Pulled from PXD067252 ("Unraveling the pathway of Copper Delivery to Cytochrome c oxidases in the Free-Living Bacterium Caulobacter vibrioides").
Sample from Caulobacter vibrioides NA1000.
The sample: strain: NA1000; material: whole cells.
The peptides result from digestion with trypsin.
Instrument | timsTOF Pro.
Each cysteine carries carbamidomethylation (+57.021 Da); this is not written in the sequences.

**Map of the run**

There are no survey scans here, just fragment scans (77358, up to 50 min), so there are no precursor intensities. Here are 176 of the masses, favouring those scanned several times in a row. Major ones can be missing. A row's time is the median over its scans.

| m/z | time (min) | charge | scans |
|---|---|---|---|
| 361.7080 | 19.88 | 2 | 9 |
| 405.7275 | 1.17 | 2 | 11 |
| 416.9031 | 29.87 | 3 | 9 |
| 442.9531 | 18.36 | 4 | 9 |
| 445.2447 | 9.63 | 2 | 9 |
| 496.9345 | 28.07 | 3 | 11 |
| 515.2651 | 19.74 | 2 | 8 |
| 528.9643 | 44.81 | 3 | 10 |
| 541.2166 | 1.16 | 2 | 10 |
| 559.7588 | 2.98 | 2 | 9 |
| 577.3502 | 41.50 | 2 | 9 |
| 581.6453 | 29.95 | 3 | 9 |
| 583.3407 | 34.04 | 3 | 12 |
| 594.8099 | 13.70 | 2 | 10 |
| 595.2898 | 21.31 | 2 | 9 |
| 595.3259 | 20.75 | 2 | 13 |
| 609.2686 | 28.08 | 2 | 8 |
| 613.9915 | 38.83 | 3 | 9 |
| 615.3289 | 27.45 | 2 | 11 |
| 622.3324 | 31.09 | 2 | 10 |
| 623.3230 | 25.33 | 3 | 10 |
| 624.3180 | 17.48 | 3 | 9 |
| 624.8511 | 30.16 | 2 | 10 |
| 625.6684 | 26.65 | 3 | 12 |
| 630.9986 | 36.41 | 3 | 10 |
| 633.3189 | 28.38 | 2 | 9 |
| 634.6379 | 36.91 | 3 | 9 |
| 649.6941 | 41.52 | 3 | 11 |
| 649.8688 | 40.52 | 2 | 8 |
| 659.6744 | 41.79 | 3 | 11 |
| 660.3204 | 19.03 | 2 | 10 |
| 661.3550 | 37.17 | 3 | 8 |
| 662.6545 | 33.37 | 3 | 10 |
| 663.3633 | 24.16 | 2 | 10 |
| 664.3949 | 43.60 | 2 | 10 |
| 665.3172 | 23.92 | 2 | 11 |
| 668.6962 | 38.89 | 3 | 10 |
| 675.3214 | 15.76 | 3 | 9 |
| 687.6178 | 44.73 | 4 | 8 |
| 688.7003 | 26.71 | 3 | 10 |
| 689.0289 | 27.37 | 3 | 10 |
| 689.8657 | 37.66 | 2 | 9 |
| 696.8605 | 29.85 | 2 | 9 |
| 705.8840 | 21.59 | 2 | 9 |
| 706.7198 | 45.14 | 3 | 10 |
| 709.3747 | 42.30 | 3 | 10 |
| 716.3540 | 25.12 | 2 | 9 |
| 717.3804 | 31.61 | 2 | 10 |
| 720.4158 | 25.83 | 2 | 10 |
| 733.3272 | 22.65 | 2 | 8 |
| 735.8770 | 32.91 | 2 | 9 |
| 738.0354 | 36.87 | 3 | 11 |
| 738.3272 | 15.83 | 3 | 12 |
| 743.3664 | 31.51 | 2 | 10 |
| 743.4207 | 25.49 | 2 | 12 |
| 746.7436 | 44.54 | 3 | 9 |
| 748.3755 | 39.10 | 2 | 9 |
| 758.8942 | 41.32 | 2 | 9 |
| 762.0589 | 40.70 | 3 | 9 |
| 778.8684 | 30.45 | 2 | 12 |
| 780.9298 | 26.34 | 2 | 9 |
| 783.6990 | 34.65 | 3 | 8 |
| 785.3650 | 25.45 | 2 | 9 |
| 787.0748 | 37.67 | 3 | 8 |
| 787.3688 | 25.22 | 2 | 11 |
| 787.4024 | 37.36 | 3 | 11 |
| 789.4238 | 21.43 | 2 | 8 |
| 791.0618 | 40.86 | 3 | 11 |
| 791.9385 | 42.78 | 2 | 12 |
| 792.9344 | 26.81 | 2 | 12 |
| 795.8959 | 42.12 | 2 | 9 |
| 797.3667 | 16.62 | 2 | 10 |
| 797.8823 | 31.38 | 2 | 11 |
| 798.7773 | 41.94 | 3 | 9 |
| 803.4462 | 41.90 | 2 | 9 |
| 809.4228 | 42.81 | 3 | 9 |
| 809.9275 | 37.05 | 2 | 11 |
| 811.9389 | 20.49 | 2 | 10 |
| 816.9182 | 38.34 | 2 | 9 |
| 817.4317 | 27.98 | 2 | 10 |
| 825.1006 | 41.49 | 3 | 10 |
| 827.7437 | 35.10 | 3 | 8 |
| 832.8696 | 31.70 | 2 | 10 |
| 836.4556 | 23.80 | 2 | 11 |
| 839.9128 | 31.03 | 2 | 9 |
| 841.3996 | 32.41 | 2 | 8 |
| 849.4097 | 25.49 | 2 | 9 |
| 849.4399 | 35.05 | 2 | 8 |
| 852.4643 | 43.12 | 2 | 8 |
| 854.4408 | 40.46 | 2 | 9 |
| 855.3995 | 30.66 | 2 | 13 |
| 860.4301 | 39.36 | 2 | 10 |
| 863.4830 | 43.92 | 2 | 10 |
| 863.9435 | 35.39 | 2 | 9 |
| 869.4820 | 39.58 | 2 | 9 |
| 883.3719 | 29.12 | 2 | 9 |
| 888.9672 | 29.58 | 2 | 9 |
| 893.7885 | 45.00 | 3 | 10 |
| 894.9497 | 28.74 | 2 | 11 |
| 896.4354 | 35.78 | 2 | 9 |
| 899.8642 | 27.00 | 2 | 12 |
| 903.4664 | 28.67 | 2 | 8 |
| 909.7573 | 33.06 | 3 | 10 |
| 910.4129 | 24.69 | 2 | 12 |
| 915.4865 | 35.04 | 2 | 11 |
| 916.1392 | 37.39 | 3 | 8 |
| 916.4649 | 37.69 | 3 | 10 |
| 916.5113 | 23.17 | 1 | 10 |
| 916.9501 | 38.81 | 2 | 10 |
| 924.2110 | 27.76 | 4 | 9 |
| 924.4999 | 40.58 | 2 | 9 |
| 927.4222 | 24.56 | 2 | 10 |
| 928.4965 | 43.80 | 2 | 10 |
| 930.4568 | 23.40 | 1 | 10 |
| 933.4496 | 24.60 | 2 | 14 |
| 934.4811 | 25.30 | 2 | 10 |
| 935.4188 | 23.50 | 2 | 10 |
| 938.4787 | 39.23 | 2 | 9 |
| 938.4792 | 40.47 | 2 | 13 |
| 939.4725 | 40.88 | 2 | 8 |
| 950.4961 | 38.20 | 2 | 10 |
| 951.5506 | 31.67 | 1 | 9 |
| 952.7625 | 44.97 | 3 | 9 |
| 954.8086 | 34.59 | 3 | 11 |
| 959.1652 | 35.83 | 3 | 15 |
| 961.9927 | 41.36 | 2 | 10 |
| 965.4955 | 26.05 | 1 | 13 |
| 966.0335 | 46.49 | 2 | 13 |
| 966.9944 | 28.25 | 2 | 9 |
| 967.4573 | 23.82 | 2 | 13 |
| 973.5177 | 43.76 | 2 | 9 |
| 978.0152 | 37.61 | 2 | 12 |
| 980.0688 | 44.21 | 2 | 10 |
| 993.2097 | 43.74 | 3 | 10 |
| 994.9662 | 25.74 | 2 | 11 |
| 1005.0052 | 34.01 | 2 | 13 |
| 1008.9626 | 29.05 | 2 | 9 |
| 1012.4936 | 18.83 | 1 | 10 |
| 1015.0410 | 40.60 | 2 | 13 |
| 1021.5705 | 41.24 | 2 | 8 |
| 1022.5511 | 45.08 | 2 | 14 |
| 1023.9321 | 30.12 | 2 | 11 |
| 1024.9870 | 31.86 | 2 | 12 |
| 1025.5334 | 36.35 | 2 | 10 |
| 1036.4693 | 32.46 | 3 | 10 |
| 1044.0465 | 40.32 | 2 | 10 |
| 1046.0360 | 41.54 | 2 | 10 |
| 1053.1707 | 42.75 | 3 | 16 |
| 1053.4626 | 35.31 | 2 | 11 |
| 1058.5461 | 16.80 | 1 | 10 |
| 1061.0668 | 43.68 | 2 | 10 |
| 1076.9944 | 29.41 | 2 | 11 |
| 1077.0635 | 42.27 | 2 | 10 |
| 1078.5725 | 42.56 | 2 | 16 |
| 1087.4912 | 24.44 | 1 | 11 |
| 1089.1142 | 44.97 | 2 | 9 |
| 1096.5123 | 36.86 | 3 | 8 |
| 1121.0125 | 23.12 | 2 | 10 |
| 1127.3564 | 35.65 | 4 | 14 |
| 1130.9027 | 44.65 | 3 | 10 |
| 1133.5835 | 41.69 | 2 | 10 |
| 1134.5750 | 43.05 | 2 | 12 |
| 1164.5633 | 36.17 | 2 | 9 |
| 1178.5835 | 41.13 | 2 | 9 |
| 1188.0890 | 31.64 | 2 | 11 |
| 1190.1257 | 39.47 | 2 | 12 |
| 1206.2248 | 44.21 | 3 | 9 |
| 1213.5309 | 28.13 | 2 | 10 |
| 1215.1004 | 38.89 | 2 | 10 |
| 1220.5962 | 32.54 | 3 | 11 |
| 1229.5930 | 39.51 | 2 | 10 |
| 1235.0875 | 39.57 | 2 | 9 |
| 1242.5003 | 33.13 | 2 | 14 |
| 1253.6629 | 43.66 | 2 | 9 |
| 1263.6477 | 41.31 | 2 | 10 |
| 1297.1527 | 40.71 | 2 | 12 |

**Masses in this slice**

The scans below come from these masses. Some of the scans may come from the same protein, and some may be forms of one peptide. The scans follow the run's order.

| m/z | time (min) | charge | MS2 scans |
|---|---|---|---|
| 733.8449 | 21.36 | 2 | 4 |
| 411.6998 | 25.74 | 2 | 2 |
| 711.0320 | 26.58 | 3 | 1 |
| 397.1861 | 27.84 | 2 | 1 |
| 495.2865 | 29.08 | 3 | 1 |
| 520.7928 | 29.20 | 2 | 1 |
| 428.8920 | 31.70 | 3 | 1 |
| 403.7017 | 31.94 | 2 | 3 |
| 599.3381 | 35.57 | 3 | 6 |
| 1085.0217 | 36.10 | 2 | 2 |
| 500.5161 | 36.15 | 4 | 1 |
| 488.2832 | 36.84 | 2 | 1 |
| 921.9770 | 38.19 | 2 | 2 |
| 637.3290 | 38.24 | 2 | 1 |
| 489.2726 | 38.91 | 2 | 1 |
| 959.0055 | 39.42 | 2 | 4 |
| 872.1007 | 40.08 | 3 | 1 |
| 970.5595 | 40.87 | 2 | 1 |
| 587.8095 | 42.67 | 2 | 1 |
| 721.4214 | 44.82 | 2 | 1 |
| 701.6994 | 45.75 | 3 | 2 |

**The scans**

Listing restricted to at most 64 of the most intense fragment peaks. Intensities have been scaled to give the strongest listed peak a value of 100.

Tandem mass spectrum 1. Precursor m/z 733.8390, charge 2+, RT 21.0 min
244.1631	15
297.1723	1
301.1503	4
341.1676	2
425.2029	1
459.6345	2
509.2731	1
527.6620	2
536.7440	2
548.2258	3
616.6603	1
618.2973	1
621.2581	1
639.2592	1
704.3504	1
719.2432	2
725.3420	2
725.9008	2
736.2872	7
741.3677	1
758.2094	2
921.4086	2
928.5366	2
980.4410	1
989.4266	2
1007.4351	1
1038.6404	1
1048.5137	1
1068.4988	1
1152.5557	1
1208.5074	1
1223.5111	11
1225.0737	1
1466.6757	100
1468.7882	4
Peak identities: y(2)+ 244.1631 | y(6)+ 618.2973 | b(5)+ 621.2581 | b(6)+ 736.2872 | b(9)-H2O+ 989.4266 | b(9)+ 1007.4351 | b(11)+ 1223.5111
ID: REDYGDIASTDPK
Probability correct: 0.90
Source protein: TonB-dependent outer membrane receptor (CCNA_02792, A0A0H3CBJ1)

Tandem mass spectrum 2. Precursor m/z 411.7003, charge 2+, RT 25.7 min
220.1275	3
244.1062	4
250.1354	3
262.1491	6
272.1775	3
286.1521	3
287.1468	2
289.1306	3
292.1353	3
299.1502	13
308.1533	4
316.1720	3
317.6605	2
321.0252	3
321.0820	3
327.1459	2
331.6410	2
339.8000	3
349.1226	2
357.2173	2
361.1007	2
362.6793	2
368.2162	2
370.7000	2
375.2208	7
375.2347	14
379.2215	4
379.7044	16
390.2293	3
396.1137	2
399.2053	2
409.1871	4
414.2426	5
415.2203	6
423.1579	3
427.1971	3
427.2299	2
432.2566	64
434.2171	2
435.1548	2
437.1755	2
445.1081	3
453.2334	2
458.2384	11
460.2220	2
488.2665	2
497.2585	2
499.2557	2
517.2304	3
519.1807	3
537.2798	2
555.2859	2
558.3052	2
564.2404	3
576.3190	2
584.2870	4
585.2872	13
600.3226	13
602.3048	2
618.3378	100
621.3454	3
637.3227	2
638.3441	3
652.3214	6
Peak identities: internal WG 244.1062 | y(2)+ 262.1491 | b(3)-CH4SO+ 327.1459 | y(3)+ 375.2347 | y(4)-H2O+ 414.2426 | y(4)+ 432.2566 | b(6)-CH4SO+ 584.2870 | y(5)-H2O+ 600.3226 | y(5)+ 618.3378
ID: GM[Oxidation]WGLSR
Probability correct: 0.98
Source protein: Large ribosomal subunit protein uL6 (rplF, B8H4E9)

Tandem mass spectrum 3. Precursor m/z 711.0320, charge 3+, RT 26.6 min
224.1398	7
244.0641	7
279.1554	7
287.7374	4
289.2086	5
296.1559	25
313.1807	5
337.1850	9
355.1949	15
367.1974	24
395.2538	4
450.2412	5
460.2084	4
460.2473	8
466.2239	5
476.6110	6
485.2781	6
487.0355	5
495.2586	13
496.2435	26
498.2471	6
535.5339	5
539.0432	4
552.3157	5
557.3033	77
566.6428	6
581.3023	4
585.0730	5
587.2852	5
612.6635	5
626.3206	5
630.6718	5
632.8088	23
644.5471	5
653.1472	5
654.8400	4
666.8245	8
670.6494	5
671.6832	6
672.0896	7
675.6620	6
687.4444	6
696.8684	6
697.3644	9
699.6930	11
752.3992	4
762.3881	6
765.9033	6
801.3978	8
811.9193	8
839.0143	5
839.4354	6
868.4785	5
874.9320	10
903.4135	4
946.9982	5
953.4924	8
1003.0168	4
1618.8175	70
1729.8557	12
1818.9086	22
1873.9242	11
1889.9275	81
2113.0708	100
Peak identities: b(2)-H2O+ 224.1398 | y(5)++ 279.1554 | b(3)-NH3+ 296.1559 | internal PEK-H2O 337.1850 | internal PEK 355.1949 | b(4)-NH3+ 367.1974 | y(4)+ 460.2473 | b(5)-H2O+ 495.2586 | b(5)-NH3+ 496.2435 | y(5)+ 557.3033 | b(11)-NH3++ 581.3023 | y(12)++ 632.8088 | b(13)-NH3++ 666.8245 | y(13)++ 696.8684 | y(13)++ 13C 697.3644 | y(15)-NH3++ 801.3978 | y(8)+ 839.4354 | y(9)+ 953.4924 | y(15)+ 1618.8175 | y(16)-H2O+ 1729.8557 | y(17)+ 1818.9086 | y(18)+ 1889.9275
ID: QLAAEPEKPVDNGPQPGDLR
Probability correct: 0.90
Source protein: FlaG superfamily protein (CCNA_01529, A0A0H3C860)

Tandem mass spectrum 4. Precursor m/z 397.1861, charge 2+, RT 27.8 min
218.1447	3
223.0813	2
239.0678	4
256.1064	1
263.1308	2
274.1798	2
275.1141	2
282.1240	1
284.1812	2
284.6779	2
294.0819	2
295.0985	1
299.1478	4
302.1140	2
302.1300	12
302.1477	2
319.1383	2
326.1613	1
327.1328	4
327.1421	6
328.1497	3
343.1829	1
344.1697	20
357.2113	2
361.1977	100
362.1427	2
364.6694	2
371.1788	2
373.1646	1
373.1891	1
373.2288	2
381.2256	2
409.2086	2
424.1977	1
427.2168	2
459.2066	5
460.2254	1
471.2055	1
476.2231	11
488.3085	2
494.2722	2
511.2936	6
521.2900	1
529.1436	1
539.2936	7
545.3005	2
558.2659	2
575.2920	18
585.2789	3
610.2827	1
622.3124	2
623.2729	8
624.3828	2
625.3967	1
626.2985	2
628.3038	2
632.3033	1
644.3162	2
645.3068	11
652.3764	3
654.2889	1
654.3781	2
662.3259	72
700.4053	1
Peak identities: none
ID: no confident match

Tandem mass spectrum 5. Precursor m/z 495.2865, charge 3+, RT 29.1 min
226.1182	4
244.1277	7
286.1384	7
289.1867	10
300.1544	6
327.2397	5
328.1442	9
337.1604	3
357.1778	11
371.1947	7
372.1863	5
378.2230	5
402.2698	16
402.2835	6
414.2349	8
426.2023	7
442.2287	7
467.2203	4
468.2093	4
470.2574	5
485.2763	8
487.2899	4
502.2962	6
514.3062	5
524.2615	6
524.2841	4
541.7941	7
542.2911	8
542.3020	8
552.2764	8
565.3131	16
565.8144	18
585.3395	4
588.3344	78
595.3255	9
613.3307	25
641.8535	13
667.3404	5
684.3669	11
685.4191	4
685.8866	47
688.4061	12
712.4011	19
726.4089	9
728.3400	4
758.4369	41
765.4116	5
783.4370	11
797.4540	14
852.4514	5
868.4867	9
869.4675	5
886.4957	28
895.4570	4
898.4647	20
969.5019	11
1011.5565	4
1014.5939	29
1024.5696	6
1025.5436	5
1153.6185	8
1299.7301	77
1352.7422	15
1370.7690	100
Peak identities: internal DK 244.1277 | internal GID 286.1384 | y(3)+ 289.1867 | internal GEI 300.1544 | internal AGID 357.1778 | internal GEIA 371.1947 | internal DKQ 372.1863 | y(4)+ 402.2698 | internal GIDK 414.2349 | b(5)+ 470.2574 | b(11)++ 541.7941 | b(11)++ 13C 542.2911 | y(11)++ 565.3131 | y(11)++ 13C 565.8144 | y(6)+ 588.3344 | y(12)-NH3++ 613.3307 | y(13)-NH3++ 641.8535 | y(14)++ 685.8866 | b(7)+ 726.4089 | y(8)+ 758.4369 | b(8)+ 797.4540 | y(9)-H2O+ 868.4867 | y(9)-NH3+ 869.4675 | y(9)+ 886.4957 | y(10)+ 1014.5939 | y(13)+ 1299.7301 | y(14)-H2O+ 1352.7422 | y(14)+ 1370.7690
ID: IAGIDKQAVGEIAAK
Probability correct: 0.99
Source protein: Large ribosomal subunit protein uL6 (rplF, B8H4E9)

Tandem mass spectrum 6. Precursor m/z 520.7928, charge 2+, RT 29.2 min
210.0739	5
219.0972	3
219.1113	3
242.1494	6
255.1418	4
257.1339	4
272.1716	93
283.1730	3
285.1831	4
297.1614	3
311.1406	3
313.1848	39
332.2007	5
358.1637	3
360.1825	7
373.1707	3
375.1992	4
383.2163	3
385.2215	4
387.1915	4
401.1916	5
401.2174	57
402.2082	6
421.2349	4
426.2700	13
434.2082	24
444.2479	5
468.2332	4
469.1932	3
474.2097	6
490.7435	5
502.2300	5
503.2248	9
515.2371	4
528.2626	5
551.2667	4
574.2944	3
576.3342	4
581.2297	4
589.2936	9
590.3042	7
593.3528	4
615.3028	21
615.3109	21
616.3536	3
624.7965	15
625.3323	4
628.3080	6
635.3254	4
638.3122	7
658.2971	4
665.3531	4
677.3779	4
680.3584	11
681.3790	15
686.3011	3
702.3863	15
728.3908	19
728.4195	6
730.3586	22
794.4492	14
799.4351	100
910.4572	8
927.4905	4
Peak identities: b(2)+ 242.1494 | y(2)-NH3+ 255.1418 | y(2)+ 272.1716 | b(3)+ 313.1848 | y(3)+ 387.1915 | b(4)+ 426.2700 | y(4)+ 502.2300 | y(5)+ 615.3109 | y(6)+ 728.3908 | y(7)+ 799.4351 | y(8)-NH3+ 910.4572 | y(8)+ 927.4905
ID: IQALIDDPR
Probability correct: 0.99
Source protein: TonB-dependent outer membrane receptor (CCNA_02792, A0A0H3CBJ1)

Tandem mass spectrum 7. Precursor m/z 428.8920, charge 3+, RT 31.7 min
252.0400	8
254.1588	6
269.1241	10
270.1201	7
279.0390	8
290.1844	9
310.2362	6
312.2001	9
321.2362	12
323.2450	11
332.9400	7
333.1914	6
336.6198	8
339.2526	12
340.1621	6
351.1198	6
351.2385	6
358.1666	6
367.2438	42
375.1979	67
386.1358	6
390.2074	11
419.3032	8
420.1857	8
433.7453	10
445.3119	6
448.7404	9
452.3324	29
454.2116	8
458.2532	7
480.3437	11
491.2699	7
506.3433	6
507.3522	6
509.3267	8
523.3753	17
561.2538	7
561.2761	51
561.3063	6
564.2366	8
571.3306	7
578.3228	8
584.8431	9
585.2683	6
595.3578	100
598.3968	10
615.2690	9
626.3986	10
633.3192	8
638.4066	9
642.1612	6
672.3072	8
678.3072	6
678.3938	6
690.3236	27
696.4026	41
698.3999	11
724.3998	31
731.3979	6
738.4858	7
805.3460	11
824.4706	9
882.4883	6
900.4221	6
Peak identities: b(2)+ 254.1588 | a(3)+ 339.2526 | y(3)-NH3+ 358.1666 | b(3)+ 367.2438 | y(3)+ 375.1979 | b(8)++ 491.2699 | y(4)+ 561.2761 | b(5)-NH3+ 578.3228 | b(5)+ 595.3578 | y(5)-H2O+ 672.3072 | y(5)+ 690.3236 | a(6)+ 696.4026 | b(6)+ 724.3998 | y(6)+ 805.3460 | y(7)-H2O+ 900.4221
ID: RPILDEWAER
Probability correct: 0.90
Source protein: Acetylglutamate kinase (CCNA_03597, A0A0H3CCM0)

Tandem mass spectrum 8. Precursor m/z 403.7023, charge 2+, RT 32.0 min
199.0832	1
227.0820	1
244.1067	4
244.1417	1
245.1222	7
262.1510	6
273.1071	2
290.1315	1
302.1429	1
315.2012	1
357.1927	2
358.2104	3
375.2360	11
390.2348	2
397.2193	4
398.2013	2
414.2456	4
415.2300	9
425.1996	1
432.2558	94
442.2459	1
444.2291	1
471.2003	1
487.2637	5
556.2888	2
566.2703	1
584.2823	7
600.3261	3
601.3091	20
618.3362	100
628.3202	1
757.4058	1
Against scan 2, the neutral mass is about 16.00 Da lighter. The peaks in common include that scan's y(2)+, y(3)+, y(4)+ and y(5)+.
Peak identities: internal WG 244.1067 | y(2)-H2O+ 244.1417 | y(2)-NH3+ 245.1222 | y(2)+ 262.1510 | internal WGL 357.1927 | y(3)-NH3+ 358.2104 | y(3)+ 375.2360 | y(4)-H2O+ 414.2456 | y(4)-NH3+ 415.2300 | y(4)+ 432.2558 | y(5)-H2O+ 600.3261 | y(5)-NH3+ 601.3091 | y(5)+ 618.3362
ID: GMWGLSR
Probability correct: 0.99
Source protein: Large ribosomal subunit protein uL6 (rplF, B8H4E9)

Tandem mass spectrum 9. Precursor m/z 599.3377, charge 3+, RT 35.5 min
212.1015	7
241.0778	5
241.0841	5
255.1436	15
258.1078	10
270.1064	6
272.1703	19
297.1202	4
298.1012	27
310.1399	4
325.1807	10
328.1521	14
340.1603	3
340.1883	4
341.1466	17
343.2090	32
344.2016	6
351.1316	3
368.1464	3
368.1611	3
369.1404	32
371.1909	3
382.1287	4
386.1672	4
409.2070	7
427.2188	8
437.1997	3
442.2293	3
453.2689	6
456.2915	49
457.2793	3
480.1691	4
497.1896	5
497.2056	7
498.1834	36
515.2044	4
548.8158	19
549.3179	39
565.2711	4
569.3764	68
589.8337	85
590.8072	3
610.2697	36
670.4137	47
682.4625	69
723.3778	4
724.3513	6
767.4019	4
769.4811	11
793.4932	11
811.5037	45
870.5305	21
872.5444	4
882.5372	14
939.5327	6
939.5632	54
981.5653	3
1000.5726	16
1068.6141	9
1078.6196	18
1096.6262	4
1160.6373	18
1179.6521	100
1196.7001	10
Peak identities: b(2)-NH3+ 241.0841 | b(2)+ 258.1078 | b(3)-H2O+ 297.1202 | b(3)-NH3+ 298.1012 | b(4)-H2O+ 368.1611 | b(4)-NH3+ 369.1404 | internal GAEL 371.1909 | b(4)+ 386.1672 | b(5)-H2O+ 497.2056 | b(5)-NH3+ 498.1834 | b(5)+ 515.2044 | b(11)++ 589.8337 | b(7)-H2O+ 723.3778 | b(7)-NH3+ 724.3513 | b(11)-H2O+ 1160.6373
ID: QEGAELLLAPRVDTKR
Probability correct: 0.90
Source protein: Large ribosomal subunit protein uL6 (rplF, B8H4E9)
Another precursor seems to contribute: VPETVPLEIAK (2+), giving b(4)+ 427.2188 | y(6)+ 670.4137 | y(7)+ 769.4811 | y(8)+ 870.5305 | y(10)+ 1096.6262

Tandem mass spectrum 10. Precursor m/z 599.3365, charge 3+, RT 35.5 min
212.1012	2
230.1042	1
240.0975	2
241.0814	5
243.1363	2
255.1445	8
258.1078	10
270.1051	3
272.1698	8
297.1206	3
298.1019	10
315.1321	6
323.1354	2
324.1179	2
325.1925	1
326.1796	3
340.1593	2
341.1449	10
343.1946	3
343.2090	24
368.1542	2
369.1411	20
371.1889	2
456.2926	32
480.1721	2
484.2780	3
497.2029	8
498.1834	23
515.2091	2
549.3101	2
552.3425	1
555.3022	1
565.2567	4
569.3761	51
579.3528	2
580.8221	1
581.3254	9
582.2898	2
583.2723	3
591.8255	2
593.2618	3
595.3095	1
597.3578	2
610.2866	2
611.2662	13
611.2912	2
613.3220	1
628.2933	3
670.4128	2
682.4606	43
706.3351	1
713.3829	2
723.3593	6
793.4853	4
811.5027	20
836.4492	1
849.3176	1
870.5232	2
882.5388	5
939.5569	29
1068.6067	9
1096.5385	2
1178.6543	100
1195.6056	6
Peak identities: b(2)-H2O+ 240.0975 | b(2)-NH3+ 241.0814 | b(2)+ 258.1078 | b(3)-H2O+ 297.1206 | b(3)-NH3+ 298.1019 | b(3)+ 315.1321 | b(4)-H2O+ 368.1542 | b(4)-NH3+ 369.1411 | b(5)-H2O+ 497.2029 | b(5)-NH3+ 498.1834 | b(5)+ 515.2091 | b(11)-H2O++ 580.8221 | b(6)-H2O+ 610.2866 | b(6)-NH3+ 611.2662 | b(6)+ 628.2933 | b(7)-H2O+ 723.3593 | b(8)-H2O+ 836.4492 | b(11)+ 1178.6543
ID: QEGAELLLAPRVDTKR
Probability correct: 0.90
Source protein: Large ribosomal subunit protein uL6 (rplF, B8H4E9)

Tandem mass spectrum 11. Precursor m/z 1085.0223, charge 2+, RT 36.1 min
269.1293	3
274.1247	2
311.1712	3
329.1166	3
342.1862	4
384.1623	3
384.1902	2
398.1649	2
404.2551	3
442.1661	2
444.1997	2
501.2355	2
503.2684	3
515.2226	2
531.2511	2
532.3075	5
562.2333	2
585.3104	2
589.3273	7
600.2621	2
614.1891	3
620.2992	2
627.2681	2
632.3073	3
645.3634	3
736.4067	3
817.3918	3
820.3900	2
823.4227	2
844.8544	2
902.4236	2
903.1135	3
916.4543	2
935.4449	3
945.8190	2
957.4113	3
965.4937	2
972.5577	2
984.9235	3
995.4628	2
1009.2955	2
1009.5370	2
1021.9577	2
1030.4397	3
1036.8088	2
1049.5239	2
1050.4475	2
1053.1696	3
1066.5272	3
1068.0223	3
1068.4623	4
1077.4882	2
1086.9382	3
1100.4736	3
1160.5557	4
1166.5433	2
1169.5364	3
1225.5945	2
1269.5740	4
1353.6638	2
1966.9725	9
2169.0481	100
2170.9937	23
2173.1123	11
Peak identities: y(4)+ 404.2551 | a(6)+ 503.2684 | b(6)+ 531.2511 | y(5)+ 532.3075 | y(6)+ 589.3273 | b(7)+ 632.3073 | y(7)+ 736.4067 | b(9)+ 817.3918 | y(8)+ 823.4227 | y(21)++ 1049.5239 | b(13)+ 1160.5557 | y(20)+ 1966.9725 | p+ 2169.0481
ID: AMVGATTQGGASQWSFGQTVGK
Probability correct: 0.90
Source protein: TonB-dependent outer membrane receptor (CCNA_02792, A0A0H3CBJ1)

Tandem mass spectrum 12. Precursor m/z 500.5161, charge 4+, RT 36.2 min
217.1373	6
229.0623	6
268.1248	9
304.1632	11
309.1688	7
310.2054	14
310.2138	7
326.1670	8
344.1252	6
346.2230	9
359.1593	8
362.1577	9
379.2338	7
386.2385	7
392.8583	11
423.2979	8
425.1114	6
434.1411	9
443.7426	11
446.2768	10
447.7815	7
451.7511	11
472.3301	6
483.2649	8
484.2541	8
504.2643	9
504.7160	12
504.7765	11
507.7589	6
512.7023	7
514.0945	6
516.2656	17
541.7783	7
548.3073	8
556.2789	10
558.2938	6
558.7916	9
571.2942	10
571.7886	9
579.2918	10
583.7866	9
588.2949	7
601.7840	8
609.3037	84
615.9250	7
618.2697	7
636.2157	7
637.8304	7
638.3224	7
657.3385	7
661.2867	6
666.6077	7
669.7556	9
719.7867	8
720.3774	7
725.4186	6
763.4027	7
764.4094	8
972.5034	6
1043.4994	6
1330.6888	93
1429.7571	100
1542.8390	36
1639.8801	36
Peak identities: a(2)+ 217.1373 | internal PLV 310.2138 | internal MDP 344.1252 | internal PLVI 423.2979 | y(7)++ 451.7511 | y(8)-NH3++ 507.7589 | y(8)++ 516.2656 | y(9)-H2O++ 571.7886 | y(10)++ 609.3037 | y(11)-NH3++ 657.3385 | y(13)-NH3++ 763.4027 | y(11)+ 1330.6888 | y(12)+ 1429.7571 | y(13)+ 1542.8390 | y(14)+ 1639.8801
ID: IMDPLVIGEEHYTVARR
Probability correct: 0.90
Source protein: ATP synthase subunit beta (atpD, Q9A2V9)

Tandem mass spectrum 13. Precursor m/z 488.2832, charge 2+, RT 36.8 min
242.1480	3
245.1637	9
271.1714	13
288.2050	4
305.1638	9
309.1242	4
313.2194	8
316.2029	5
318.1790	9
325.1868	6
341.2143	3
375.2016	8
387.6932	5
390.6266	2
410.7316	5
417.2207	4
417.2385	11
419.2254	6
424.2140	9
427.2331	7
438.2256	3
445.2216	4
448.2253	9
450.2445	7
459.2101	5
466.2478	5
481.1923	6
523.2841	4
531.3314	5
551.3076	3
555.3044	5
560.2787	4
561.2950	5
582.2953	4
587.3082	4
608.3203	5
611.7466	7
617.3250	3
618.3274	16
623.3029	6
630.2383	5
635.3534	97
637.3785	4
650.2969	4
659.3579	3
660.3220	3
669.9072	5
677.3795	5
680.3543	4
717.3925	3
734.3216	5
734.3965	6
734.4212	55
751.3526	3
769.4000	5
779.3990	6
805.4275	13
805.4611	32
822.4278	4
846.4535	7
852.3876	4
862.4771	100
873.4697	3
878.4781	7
Peak identities: b(3)+ 242.1480 | y(2)-NH3+ 271.1714 | y(2)+ 288.2050 | y(5)++ 318.1790 | b(4)+ 341.2143 | internal GAVF 375.2016 | y(3)+ 417.2385 | y(5)-NH3+ 618.3274 | y(5)+ 635.3534 | y(6)-NH3+ 717.3925 | y(6)+ 734.4212 | y(7)+ 805.4611 | y(8)+ 862.4771
ID: IGAVFAELR
Probability correct: 0.99
Source protein: TonB-dependent outer membrane receptor (CCNA_02792, A0A0H3CBJ1)

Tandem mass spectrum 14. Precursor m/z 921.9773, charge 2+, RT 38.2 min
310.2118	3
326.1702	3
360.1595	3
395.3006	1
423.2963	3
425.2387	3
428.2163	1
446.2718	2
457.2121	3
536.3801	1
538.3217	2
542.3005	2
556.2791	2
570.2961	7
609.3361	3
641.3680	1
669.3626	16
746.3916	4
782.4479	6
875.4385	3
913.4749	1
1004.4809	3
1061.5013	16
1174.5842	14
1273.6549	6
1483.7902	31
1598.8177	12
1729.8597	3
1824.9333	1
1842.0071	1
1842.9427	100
Against scan 12, the neutral mass is about 156.10 Da lighter. Shifted by that mass: scan 12's y(11)+ to 1174.5842 (y(10)+ here), y(12)+ to 1273.6549 (y(11)+ here), y(14)+ to 1483.7902 (y(13)+ here).
Peak identities: internal PLV 310.2118 | internal DPL 326.1702 | b(3)+ 360.1595 | internal PLVI 423.2963 | internal DPLV 425.2387 | y(4)+ 446.2718 | b(4)+ 457.2121 | a(5)+ 542.3005 | b(5)+ 570.2961 | y(5)+ 609.3361 | a(6)+ 641.3680 | b(6)+ 669.3626 | y(6)+ 746.3916 | b(7)+ 782.4479 | y(7)+ 875.4385 | y(8)+ 1004.4809 | y(9)+ 1061.5013 | y(10)+ 1174.5842 | y(11)+ 1273.6549 | y(13)+ 1483.7902 | y(14)+ 1598.8177 | y(15)+ 1729.8597 | p+ 1842.9427
ID: IMDPLVIGEEHYTVAR
Probability correct: 0.99
Source protein: ATP synthase subunit beta (atpD, Q9A2V9)

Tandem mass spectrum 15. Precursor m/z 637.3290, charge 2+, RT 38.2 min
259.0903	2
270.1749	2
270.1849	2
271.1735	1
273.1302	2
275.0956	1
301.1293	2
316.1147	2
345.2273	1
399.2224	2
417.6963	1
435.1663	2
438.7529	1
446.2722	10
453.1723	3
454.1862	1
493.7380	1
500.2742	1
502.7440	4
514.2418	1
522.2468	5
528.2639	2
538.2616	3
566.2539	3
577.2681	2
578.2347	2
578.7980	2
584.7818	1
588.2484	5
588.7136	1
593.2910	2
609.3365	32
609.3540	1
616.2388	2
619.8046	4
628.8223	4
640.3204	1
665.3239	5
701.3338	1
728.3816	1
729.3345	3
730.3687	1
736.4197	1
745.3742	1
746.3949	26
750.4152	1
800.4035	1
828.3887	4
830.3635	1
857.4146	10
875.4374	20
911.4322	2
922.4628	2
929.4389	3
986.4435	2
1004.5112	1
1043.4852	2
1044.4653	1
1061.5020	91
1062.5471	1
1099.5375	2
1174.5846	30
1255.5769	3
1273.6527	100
Against scan 14, the neutral mass is about 569.30 Da lighter. Shared peaks include scan 14's y(4)+, y(5)+, y(6)+, y(7)+, y(9)+ and y(10)+.
Peak identities: internal EE 259.0903 | b(3)+ 270.1849 | internal HY 301.1293 | internal GEE 316.1147 | y(3)+ 345.2273 | b(4)+ 399.2224 | y(4)+ 446.2722 | internal GEEH 453.1723 | y(8)-H2O++ 493.7380 | a(5)+ 500.2742 | y(8)++ 502.7440 | y(9)-H2O++ 522.2468 | b(5)+ 528.2639 | y(5)+ 609.3365 | p-NH3++ 628.8223 | b(6)+ 665.3239 | y(6)-H2O+ 728.3816 | y(6)+ 746.3949 | b(7)+ 828.3887 | y(7)+ 875.4374 | b(8)-H2O+ 911.4322 | b(8)+ 929.4389 | y(9)-H2O+ 1043.4852 | y(9)-NH3+ 1044.4653 | y(9)+ 1061.5020 | b(10)+ 1099.5375 | y(10)+ 1174.5846 | p+ 1273.6527
ID: VIGEEHYTVAR
Probability correct: 0.99
Source protein: ATP synthase subunit beta (atpD, Q9A2V9)

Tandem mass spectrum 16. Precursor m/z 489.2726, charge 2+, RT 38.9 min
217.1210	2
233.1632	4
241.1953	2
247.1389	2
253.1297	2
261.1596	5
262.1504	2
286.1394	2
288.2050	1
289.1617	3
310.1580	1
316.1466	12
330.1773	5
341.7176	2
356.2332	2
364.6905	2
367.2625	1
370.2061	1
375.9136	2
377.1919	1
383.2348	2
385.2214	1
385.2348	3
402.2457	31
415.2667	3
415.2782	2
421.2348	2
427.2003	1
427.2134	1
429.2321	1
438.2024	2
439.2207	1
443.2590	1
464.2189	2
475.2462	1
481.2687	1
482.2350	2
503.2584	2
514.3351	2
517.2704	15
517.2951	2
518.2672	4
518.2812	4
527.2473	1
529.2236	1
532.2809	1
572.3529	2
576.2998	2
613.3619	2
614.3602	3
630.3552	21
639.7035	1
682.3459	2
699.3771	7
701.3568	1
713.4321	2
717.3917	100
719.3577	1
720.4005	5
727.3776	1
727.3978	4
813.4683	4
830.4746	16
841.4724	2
Peak identities: a(2)+ 233.1632 | b(2)+ 261.1596 | internal DLG 286.1394 | y(3)+ 289.1617 | b(3)-H2O+ 330.1773 | y(4)-NH3+ 385.2214 | y(4)+ 402.2457 | internal LSLD 429.2321 | b(4)-H2O+ 443.2590 | y(5)+ 517.2704 | b(5)+ 576.2998 | y(6)+ 630.3552 | y(7)-H2O+ 699.3771 | y(7)+ 717.3917 | y(8)+ 830.4746
ID: FLSLDLGGR
Probability correct: 0.99
Source protein: Type IV secretion system protein virB4 (CCNA_02501, A0A0H3CAP0)

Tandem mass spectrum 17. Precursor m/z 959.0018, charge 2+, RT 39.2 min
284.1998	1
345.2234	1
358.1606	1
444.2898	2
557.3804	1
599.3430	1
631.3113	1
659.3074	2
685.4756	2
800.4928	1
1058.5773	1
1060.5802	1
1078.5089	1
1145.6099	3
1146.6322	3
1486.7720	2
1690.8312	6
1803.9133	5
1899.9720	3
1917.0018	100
Peak identities: b(3)+ 284.1998 | y(3)+ 345.2234 | y(4)+ 444.2898 | y(5)+ 557.3804 | a(6)+ 631.3113 | b(6)+ 659.3074 | y(6)+ 685.4756 | y(7)+ 800.4928 | y(9)+ 1058.5773 | y(10)+ 1145.6099 | y(15)+ 1690.8312 | y(16)+ 1803.9133 | p+ 1917.0018
ID: ILGMDELSEEDKLVVAR
Probability correct: 0.99
Source protein: ATP synthase subunit beta (atpD, Q9A2V9)

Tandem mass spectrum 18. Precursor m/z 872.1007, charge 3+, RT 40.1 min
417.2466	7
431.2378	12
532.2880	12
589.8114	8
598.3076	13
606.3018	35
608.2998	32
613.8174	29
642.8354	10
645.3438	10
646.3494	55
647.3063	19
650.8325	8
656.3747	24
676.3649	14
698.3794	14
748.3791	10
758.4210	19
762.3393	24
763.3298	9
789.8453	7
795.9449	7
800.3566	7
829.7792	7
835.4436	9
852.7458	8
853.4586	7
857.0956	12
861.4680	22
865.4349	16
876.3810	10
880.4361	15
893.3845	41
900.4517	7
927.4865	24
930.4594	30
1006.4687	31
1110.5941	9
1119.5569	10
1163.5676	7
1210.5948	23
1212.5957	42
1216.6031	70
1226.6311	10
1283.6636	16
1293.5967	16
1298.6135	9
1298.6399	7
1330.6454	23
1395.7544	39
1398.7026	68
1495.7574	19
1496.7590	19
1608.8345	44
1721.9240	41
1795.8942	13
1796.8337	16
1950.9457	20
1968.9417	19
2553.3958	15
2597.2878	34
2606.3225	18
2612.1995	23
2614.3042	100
Peak identities: y(4)+ 431.2378 | y(5)+ 532.2880 | b(12)++ 642.8354 | y(6)+ 647.3063 | b(14)++ 748.3791 | y(7)+ 762.3393 | b(16)++ 861.4680 | y(8)+ 893.3845 | b(8)+ 930.4594 | y(9)+ 1006.4687 | y(10)+ 1119.5569 | b(22)++ 1163.5676 | y(11)+ 1216.6031 | y(12)+ 1330.6454 | b(13)+ 1398.7026 | b(14)+ 1495.7574 | b(14)+ 13C 1496.7590 | b(15)+ 1608.8345 | b(16)+ 1721.9240 | y(17)-H2O+ 1795.8942 | y(17)-NH3+ 1796.8337 | b(18)-NH3+ 1950.9457 | p+ 2614.3042
ID: YDVLRPGEPSGLNPLLMDDTAANR
Probability correct: 0.90
Source protein: Type IV secretion system protein virB4 (CCNA_02501, A0A0H3CAP0)

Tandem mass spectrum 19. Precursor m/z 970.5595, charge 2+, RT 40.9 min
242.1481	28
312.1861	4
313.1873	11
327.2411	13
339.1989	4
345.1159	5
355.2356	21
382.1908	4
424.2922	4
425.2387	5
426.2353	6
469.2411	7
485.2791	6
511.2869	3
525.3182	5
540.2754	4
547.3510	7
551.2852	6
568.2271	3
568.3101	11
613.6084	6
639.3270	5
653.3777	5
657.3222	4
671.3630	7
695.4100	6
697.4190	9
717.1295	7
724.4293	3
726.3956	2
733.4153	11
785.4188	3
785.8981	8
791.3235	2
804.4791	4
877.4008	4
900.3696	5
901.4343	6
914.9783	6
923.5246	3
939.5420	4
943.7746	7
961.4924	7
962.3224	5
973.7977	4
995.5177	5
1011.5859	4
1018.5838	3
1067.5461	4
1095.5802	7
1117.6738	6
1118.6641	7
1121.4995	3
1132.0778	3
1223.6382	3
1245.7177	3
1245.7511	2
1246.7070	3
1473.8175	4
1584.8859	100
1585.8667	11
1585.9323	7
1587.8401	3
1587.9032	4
Peak identities: none
ID: not identified

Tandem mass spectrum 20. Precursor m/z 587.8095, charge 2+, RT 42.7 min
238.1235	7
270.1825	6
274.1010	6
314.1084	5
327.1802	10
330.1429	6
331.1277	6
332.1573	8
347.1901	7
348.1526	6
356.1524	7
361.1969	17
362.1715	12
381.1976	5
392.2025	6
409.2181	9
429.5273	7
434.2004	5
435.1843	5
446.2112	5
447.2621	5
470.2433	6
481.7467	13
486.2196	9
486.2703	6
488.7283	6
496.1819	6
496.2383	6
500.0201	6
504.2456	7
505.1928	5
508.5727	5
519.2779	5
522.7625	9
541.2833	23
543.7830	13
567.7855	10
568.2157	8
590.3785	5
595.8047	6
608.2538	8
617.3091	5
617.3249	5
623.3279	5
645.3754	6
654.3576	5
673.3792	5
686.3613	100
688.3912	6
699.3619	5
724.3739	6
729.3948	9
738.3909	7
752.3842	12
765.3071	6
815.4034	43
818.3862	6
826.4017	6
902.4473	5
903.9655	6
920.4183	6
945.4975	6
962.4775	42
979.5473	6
Peak identities: none
ID: no confident match

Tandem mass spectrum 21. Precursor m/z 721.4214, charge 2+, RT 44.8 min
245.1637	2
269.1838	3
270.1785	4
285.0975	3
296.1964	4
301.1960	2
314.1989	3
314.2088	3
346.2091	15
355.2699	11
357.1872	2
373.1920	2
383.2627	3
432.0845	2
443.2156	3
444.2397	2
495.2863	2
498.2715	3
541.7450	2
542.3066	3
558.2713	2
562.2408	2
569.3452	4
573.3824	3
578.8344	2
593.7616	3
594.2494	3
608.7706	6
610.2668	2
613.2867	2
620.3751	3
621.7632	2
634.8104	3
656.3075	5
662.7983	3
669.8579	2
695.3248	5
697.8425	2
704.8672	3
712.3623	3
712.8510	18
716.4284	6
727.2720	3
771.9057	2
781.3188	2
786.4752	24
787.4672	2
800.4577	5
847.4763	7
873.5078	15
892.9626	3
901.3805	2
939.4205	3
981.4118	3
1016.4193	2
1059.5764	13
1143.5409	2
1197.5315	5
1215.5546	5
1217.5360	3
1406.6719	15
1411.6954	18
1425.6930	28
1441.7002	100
Peak identities: b(3)+ 270.1785 | a(4)+ 355.2699 | b(4)+ 383.2627 | b(5)+ 569.3452 | y(8)+ 786.4752 | y(9)+ 873.5078 | y(10)+ 1059.5764
ID: VGLIWSPASGLTLK
Probability correct: 0.90
Source protein: TonB-dependent outer membrane receptor (CCNA_02792, A0A0H3CBJ1)

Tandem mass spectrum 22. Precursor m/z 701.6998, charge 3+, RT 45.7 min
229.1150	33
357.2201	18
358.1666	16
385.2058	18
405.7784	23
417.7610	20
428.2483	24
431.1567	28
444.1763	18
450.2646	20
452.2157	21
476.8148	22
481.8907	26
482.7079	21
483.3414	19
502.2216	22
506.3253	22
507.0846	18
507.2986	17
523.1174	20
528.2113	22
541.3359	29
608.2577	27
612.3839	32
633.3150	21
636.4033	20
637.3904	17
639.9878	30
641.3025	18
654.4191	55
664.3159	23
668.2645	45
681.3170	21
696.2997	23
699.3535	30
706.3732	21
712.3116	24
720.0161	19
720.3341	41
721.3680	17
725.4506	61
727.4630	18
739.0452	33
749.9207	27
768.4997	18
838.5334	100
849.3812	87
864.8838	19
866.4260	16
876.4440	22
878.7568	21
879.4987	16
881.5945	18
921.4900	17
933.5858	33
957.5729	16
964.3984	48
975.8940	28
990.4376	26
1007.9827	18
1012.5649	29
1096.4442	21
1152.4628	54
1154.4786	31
Peak identities: b(4)+ 428.2483 | y(8)++ 482.7079 | y(4)-H2O+ 502.2216 | b(5)+ 541.3359 | b(6)-H2O+ 636.4033 | b(6)-NH3+ 637.3904 | b(6)+ 654.4191 | y(12)-NH3++ 681.3170 | y(6)+ 720.3341 | b(7)+ 725.4506 | b(8)+ 838.5334 | y(7)+ 849.3812 | b(17)++ 921.4900 | y(8)+ 964.3984 | y(10)+ 1152.4628
ID: ALKDIIAILGMDELSEEDK
Probability correct: 0.99
Source protein: ATP synthase subunit beta (atpD, Q9A2V9)

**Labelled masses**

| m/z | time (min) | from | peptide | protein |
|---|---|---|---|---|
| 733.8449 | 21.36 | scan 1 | REDYGDIASTDPK | TonB-dependent outer membrane receptor (A0A0H3CBJ1) |
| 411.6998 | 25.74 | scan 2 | GM[Oxidation]WGLSR | rplF |
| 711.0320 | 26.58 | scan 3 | QLAAEPEKPVDNGPQPGDLR | FlaG superfamily protein (A0A0H3C860) |
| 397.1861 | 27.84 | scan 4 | unknown | - |
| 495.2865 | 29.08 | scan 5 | IAGIDKQAVGEIAAK | rplF |
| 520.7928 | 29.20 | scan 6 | IQALIDDPR | TonB-dependent outer membrane receptor (A0A0H3CBJ1) |
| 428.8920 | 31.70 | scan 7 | RPILDEWAER | Acetylglutamate kinase (A0A0H3CCM0) |
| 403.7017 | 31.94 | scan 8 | GMWGLSR | rplF |
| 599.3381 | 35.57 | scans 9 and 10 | QEGAELLLAPRVDTKR | rplF |
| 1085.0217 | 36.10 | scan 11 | AMVGATTQGGASQWSFGQTVGK | TonB-dependent outer membrane receptor (A0A0H3CBJ1) |
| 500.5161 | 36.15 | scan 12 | IMDPLVIGEEHYTVARR | atpD |
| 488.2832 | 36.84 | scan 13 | IGAVFAELR | TonB-dependent outer membrane receptor (A0A0H3CBJ1) |
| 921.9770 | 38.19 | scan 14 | IMDPLVIGEEHYTVAR | atpD |
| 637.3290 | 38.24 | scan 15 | VIGEEHYTVAR | atpD |
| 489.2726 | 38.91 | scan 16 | FLSLDLGGR | Type IV secretion system protein virB4 (A0A0H3CAP0) |
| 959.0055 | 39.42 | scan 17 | ILGMDELSEEDKLVVAR | atpD |
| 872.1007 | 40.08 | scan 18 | YDVLRPGEPSGLNPLLMDDTAANR | Type IV secretion system protein virB4 (A0A0H3CAP0) |
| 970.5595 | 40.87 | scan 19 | unknown | - |
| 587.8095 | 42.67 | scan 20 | unknown | - |
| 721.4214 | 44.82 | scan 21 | VGLIWSPASGLTLK | TonB-dependent outer membrane receptor (A0A0H3CBJ1) |
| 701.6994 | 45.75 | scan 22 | ALKDIIAILGMDELSEEDK | atpD |

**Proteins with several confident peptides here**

- Scans 1, 6, 11, 13 and 21: 5 peptides of TonB-dependent outer membrane receptor (CCNA_02792, A0A0H3CBJ1). These scans cover residues 312-333, 663-671, 695-721 and 839-847 of its 1028 residues.
- Scans 2, 5, 8, 9 and 10: 3 peptides of Large ribosomal subunit protein uL6 (rplF, B8H4E9). These scans cover residues 45-60, 63-69 and 133-147 of its 177 residues.
- Scans 12, 14, 15, 17 and 22: 5 peptides of ATP synthase subunit beta (atpD, Q9A2V9). These scans cover residues 419-435 and 445-468 of its 539 residues.
- Scans 16 and 18: 2 peptides of Type IV secretion system protein virB4 (CCNA_02501, A0A0H3CAP0). These scans cover residues 5-13 and 488-511 of its 794 residues.